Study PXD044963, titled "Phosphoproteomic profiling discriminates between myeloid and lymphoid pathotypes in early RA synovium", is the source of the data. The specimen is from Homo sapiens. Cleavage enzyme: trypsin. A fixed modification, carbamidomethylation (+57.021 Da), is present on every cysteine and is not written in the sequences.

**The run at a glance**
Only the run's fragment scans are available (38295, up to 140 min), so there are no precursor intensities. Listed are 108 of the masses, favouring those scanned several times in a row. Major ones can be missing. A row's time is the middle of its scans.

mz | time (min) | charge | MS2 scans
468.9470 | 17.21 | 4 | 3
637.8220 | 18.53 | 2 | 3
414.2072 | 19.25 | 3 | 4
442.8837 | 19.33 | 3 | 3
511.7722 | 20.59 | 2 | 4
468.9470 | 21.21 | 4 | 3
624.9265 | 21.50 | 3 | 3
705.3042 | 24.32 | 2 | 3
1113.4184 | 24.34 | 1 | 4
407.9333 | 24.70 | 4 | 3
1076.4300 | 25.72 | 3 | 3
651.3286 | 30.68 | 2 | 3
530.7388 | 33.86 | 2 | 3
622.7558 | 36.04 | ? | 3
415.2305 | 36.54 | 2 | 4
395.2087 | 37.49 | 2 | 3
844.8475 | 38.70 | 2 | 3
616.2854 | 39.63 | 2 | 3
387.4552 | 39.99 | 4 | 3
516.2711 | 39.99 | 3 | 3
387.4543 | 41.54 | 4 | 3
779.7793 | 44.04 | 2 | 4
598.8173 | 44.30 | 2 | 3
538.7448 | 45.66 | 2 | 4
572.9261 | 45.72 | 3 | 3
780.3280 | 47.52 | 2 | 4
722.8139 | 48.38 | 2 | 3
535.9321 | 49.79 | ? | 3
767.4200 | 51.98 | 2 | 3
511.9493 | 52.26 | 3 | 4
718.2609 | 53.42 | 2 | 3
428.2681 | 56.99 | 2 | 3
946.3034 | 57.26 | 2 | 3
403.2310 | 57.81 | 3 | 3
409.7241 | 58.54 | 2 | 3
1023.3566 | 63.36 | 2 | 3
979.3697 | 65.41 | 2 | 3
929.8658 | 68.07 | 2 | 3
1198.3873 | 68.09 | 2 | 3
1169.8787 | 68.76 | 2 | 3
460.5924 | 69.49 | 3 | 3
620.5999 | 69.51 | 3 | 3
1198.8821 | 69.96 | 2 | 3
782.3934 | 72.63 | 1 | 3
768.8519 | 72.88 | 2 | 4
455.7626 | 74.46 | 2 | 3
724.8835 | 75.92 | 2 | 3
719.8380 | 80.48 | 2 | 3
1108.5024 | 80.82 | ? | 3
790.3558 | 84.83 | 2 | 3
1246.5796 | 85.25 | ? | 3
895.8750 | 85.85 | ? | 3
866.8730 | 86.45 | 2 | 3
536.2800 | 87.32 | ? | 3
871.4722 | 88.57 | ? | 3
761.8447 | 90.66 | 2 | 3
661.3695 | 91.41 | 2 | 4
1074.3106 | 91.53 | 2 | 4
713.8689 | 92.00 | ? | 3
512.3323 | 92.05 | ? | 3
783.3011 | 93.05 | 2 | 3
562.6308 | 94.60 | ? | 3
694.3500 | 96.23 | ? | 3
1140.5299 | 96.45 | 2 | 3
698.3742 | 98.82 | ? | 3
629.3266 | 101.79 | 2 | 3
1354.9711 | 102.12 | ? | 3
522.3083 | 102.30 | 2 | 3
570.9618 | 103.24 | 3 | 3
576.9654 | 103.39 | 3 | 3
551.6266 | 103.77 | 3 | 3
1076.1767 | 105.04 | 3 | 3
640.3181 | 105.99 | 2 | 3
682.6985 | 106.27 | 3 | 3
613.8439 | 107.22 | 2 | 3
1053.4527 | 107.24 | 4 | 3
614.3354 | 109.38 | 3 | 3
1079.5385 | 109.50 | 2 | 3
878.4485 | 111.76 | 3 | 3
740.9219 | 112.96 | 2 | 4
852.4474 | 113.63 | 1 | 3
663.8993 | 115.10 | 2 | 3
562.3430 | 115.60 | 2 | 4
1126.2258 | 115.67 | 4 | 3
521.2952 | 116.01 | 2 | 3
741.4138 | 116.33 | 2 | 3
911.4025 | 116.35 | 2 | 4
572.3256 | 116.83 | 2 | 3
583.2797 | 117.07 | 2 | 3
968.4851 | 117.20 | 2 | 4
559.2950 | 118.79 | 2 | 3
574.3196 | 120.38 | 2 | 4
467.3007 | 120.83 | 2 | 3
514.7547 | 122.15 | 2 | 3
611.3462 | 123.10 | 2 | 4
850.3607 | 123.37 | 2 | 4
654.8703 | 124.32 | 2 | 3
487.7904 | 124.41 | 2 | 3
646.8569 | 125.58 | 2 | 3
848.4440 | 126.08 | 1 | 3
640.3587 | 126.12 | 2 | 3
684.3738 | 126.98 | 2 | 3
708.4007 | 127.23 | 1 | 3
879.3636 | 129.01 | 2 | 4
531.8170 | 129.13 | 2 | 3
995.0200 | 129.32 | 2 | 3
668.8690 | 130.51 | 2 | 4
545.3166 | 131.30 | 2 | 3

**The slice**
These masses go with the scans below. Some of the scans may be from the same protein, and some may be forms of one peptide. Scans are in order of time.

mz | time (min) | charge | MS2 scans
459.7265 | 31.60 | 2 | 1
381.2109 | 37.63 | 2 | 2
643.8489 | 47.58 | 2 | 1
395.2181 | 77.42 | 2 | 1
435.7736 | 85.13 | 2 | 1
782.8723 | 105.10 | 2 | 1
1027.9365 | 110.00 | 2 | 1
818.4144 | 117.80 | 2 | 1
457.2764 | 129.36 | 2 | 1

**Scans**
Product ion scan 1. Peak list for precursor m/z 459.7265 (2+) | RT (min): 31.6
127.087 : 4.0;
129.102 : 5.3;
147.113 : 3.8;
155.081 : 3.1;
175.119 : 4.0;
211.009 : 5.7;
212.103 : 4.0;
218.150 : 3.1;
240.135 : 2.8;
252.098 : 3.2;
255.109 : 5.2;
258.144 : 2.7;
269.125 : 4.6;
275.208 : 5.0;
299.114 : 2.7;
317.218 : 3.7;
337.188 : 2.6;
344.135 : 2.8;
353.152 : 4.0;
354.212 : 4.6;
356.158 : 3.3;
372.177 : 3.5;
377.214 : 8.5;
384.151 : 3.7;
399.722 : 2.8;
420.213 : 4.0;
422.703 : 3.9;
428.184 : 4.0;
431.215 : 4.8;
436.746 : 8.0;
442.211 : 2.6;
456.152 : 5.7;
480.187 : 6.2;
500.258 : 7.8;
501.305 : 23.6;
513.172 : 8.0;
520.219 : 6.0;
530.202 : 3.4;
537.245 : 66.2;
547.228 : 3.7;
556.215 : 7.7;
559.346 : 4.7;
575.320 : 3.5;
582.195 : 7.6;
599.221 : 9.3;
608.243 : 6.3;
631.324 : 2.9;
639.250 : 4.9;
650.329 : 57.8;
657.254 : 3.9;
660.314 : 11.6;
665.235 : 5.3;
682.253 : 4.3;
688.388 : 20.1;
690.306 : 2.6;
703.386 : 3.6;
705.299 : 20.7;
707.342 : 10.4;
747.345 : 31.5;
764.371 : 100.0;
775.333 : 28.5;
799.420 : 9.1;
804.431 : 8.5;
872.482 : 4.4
Fragment ions: 175.119 is y1; 377.214 is y3; 537.245 is y4; 650.329 is y5; 764.371 is y6; 431.215 is y7++; 155.081 is b2; 269.125 is b3; 520.219 is y4-NH3; 747.345 is y6-NH3; 422.703 is y7-NH3++; 252.098 is b3-NH3; 127.087 is a2; 212.103 is int PN
Sequence: GPNICTTR (prob. 0.99)
From: Integrin beta-3 (ITGB3, P05106)

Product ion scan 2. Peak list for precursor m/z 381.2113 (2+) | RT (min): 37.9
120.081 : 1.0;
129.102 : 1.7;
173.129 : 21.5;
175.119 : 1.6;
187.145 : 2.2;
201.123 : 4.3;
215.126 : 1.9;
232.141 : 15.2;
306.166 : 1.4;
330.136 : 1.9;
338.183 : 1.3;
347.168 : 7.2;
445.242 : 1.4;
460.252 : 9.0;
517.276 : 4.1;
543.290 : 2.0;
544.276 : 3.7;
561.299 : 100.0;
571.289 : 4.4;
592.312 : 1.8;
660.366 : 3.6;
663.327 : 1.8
Fragment ions: 175.119 is y1; 232.141 is y2; 347.168 is y3; 460.252 is y4; 561.299 is y5; 660.366 is y6; 201.123 is b2; 543.290 is y5-H2O; 544.276 is y5-NH3; 173.129 is a2
Sequence: TVTLDGR (prob. 0.99)
From: Flavin reductase (NADPH) (BLVRB, P30043)

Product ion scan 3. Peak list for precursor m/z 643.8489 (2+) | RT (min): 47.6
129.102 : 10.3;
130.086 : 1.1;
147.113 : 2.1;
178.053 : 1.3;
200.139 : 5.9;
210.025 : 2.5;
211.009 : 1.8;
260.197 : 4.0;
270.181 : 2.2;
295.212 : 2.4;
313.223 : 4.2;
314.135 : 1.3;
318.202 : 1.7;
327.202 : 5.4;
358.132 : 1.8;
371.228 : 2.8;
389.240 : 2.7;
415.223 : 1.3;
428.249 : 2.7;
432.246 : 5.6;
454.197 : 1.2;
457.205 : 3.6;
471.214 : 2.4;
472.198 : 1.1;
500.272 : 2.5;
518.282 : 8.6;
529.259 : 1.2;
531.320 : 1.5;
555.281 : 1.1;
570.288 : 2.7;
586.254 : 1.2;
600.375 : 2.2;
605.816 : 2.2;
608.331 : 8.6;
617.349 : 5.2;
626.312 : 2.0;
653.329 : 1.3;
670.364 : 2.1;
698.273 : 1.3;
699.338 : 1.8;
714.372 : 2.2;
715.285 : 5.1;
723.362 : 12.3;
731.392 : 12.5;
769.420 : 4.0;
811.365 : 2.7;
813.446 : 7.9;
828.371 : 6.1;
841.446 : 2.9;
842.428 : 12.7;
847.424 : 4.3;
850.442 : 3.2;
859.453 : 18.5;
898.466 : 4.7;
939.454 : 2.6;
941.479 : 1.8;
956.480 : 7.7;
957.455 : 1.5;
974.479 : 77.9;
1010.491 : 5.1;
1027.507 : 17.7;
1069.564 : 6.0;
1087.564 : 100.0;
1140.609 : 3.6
Fragment ions: 147.113 is y1; 260.197 is y2; 389.240 is y3; 518.282 is y4; 617.349 is y5; 731.392 is y6; 859.453 is y7; 974.479 is y8; 1087.564 is y9; 608.331 is y10++; 200.139 is b2; 313.223 is b3; 428.249 is b4; 769.420 is b7; 898.466 is b8; 1027.507 is b9; 129.102 is y1-H2O; 130.086 is y1-NH3; 371.228 is y3-H2O; 500.272 is y4-H2O; 714.372 is y6-NH3; 841.446 is y7-H2O; 842.428 is y7-NH3; 957.455 is y8-NH3; 295.212 is b3-H2O; 653.329 is b6-NH3; 457.205 is int DQNV
Sequence: AKIDQNVEELK (prob. 0.99)
From: Apolipoprotein A-IV (APOA4, P06727)

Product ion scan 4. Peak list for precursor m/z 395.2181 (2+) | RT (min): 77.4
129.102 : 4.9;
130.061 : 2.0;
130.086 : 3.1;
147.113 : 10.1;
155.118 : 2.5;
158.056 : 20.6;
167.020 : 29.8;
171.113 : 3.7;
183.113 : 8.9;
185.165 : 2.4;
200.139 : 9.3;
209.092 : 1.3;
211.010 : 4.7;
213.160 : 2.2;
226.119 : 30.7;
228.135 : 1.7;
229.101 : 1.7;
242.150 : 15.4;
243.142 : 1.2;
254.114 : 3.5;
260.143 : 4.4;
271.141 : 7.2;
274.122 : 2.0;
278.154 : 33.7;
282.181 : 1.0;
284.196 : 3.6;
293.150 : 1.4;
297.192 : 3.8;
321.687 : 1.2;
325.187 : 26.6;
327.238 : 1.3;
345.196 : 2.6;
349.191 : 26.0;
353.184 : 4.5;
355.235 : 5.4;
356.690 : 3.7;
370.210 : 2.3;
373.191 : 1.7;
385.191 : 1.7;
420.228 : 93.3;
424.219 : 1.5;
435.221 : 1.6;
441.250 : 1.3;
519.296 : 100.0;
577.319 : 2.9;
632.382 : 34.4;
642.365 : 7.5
Fragment ions: 147.113 is y1; 278.154 is y2; 349.191 is y3; 420.228 is y4; 519.296 is y5; 632.382 is y6; 158.056 is b1; 271.141 is b2; 370.210 is b3; 441.250 is b4; 129.102 is y1-H2O; 130.086 is y1-NH3; 260.143 is y2-H2O; 254.114 is b2-NH3; 353.184 is b3-NH3; 424.219 is b4-NH3; 130.061 is a1; 171.113 is int VA; 185.165 is int IV-CO; 213.160 is int IV; 242.150 is int VAA; 274.122 is int AAM; 284.196 is int IVA; 355.235 is int IVAA; 373.191 is int VAAM
Sequence: [Carbamyl]-NIVAAMK (prob. 0.85)
From: Flavin reductase (NADPH) (BLVRB, P30043)

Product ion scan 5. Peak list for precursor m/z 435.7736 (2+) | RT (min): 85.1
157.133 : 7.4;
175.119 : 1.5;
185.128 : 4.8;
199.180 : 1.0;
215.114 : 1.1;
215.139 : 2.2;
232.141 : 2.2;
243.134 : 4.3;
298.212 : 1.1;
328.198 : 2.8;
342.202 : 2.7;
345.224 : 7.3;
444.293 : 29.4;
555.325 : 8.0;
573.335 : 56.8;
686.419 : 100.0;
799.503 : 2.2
Fragment ions: 175.119 is y1; 232.141 is y2; 345.224 is y3; 444.293 is y4; 573.335 is y5; 686.419 is y6; 799.503 is y7; 185.128 is b2; 298.212 is b3; 215.114 is y2-NH3; 328.198 is y3-NH3; 555.325 is y5-H2O; 157.133 is a2; 215.139 is int LE-CO; 243.134 is int LE; 342.202 is int LEV
Sequence: ALLEVLGR (prob. 0.99)
From: Hydroxyacylglutathione hydrolase, mitochondrial (HAGH, Q16775)

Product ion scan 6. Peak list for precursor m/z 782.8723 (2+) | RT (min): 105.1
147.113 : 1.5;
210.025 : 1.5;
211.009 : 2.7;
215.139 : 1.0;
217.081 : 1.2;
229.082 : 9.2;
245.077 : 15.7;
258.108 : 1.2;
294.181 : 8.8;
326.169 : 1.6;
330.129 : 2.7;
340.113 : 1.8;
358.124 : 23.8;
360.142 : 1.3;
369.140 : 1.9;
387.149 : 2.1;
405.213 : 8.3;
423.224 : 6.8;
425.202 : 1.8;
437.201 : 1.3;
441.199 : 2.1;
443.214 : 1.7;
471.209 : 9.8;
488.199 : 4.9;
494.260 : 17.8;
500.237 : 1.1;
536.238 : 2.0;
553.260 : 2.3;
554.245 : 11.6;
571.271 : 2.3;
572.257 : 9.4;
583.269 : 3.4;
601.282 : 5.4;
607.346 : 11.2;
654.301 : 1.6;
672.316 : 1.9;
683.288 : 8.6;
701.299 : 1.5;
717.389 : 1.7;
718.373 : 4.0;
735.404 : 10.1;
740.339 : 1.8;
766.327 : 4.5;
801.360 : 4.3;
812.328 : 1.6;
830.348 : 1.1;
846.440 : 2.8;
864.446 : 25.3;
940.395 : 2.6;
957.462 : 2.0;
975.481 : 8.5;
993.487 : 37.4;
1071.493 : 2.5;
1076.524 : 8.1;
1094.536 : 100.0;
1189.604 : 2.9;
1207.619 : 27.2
Fragment ions: 147.113 is y1; 294.181 is y2; 423.224 is y3; 494.260 is y4; 607.346 is y5; 735.404 is y6; 864.446 is y7; 993.487 is y8; 1094.536 is y9; 1207.619 is y10; 830.348 is b7; 1071.493 is b9; 405.213 is y3-H2O; 717.389 is y6-H2O; 718.373 is y6-NH3; 846.440 is y7-H2O; 975.481 is y8-H2O; 1076.524 is y9-H2O; 1189.604 is y10-H2O; 940.395 is b8-H2O; 215.139 is int LT; 258.108 is int EQ; 360.142 is int TEE; 369.140 is int EEQ-H2O; 387.149 is int EEQ; 488.199 is int TEEQ; 500.237 is int EEQI
Sequence: [Carbamyl]-ADQLTEEQIAEFK (prob. 0.85)
From: Calmodulin-1 (CALM1, P0DP23)

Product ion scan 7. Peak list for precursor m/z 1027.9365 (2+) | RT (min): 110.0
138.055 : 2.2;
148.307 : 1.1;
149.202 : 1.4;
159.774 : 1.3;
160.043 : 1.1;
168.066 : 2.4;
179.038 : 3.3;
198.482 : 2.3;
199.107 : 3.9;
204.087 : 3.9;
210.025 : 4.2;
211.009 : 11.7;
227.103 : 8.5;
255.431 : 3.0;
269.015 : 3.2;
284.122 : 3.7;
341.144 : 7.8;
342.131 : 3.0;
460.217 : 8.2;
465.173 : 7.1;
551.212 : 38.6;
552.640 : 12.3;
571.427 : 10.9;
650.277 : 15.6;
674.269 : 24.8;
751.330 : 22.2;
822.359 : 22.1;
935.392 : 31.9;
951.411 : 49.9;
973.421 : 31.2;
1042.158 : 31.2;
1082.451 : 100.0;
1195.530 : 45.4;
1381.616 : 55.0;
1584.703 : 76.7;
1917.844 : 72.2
Fragment ions: 551.212 is y4; 650.277 is y5; 751.330 is y6; 822.359 is y7; 951.411 is y8; 1082.451 is y9; 1195.530 is y10; 1381.616 is y12; 284.122 is b3; 674.269 is b7; 973.421 is b10; 199.107 is int PE-CO; 227.103 is int PE; 341.144 is int PEGG
Sequence: DAPEGGFDAIMQ[Deamidated]ATVCDEK (prob. 0.99)
From: Integrin beta-3 (ITGB3, P05106)

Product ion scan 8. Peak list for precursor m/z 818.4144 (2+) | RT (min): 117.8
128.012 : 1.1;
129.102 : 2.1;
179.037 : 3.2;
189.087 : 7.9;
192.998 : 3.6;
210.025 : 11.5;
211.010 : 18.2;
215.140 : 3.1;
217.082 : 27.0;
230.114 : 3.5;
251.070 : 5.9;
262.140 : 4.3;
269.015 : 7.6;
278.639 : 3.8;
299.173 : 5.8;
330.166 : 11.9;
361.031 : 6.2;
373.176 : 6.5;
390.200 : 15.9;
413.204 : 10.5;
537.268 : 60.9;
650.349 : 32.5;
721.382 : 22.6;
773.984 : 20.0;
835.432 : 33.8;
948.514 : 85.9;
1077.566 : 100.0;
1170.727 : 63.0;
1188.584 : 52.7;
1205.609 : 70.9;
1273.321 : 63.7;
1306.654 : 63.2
Fragment ions: 262.140 is y2; 390.200 is y3; 537.268 is y4; 650.349 is y5; 721.382 is y6; 835.432 is y7; 948.514 is y8; 1077.566 is y9; 1205.609 is y10; 1306.654 is y11; 217.082 is b2; 330.166 is b3; 129.102 is y1-H2O; 373.176 is y3-NH3; 1188.584 is y10-NH3; 413.204 is b4-H2O; 189.087 is a2; 215.140 is int LT; 230.114 is int TQ; 299.173 is int LNA
Sequence: SELTQQ[Deamidated]LNALFQDK (prob. 0.98)
From: Apolipoprotein A-IV (APOA4, P06727)

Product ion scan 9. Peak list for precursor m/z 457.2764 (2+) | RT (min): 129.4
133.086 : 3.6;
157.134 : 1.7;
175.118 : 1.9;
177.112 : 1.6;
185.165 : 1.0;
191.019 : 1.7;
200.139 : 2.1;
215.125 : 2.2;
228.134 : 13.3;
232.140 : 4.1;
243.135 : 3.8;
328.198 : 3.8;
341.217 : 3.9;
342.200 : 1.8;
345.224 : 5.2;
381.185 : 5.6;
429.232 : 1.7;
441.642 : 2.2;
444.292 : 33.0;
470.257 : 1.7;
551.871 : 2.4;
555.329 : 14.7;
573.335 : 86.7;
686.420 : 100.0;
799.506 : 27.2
Relative to scan 5, the neutral mass is about 43.01 Da heavier. Shared peaks include scan 5's y1, y2, y3, y4, y5, y6 and y7. Shifted by that mass: that scan's b2 to 228.134, b3 to 341.217.
Fragment ions: 175.118 is y1; 232.140 is y2; 345.224 is y3; 444.292 is y4; 573.335 is y5; 686.420 is y6; 799.506 is y7; 228.134 is b2; 341.217 is b3; 470.257 is b4; 328.198 is y3-NH3; 555.329 is y5-H2O; 200.139 is a2; 243.135 is int LE; 342.200 is int LEV
Sequence: [Carbamyl]-ALLEVLGR (prob. 0.85)
From: Hydroxyacylglutathione hydrolase, mitochondrial (HAGH, Q16775)

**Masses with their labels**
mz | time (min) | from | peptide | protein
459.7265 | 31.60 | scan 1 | GPNICTTR | ITGB3
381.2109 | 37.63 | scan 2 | TVTLDGR | BLVRB
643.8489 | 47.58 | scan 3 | AKIDQNVEELK | APOA4
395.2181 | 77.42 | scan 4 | [Carbamyl]-NIVAAMK | BLVRB
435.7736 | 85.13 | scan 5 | ALLEVLGR | HAGH
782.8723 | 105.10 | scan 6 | [Carbamyl]-ADQLTEEQIAEFK | CALM1
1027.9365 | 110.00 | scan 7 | DAPEGGFDAIMQ[Deamidated]ATVCDEK | ITGB3
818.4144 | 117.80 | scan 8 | SELTQQ[Deamidated]LNALFQDK | APOA4
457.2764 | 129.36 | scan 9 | [Carbamyl]-ALLEVLGR | HAGH

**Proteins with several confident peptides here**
- Scans 1 and 7: 2 peptides of Integrin beta-3 (ITGB3, P05106). These scans cover residues 27-34 and 243-261 of its 788 residues.
- Scans 2 and 4: 2 peptides of Flavin reductase (NADPH) (BLVRB, P30043). These scans cover residues 93-99 and 164-170 of its 206 residues.
- Scans 3 and 8: 2 peptides of Apolipoprotein A-IV (APOA4, P06727). These scans cover residues 52-65 and 188-198 of its 396 residues.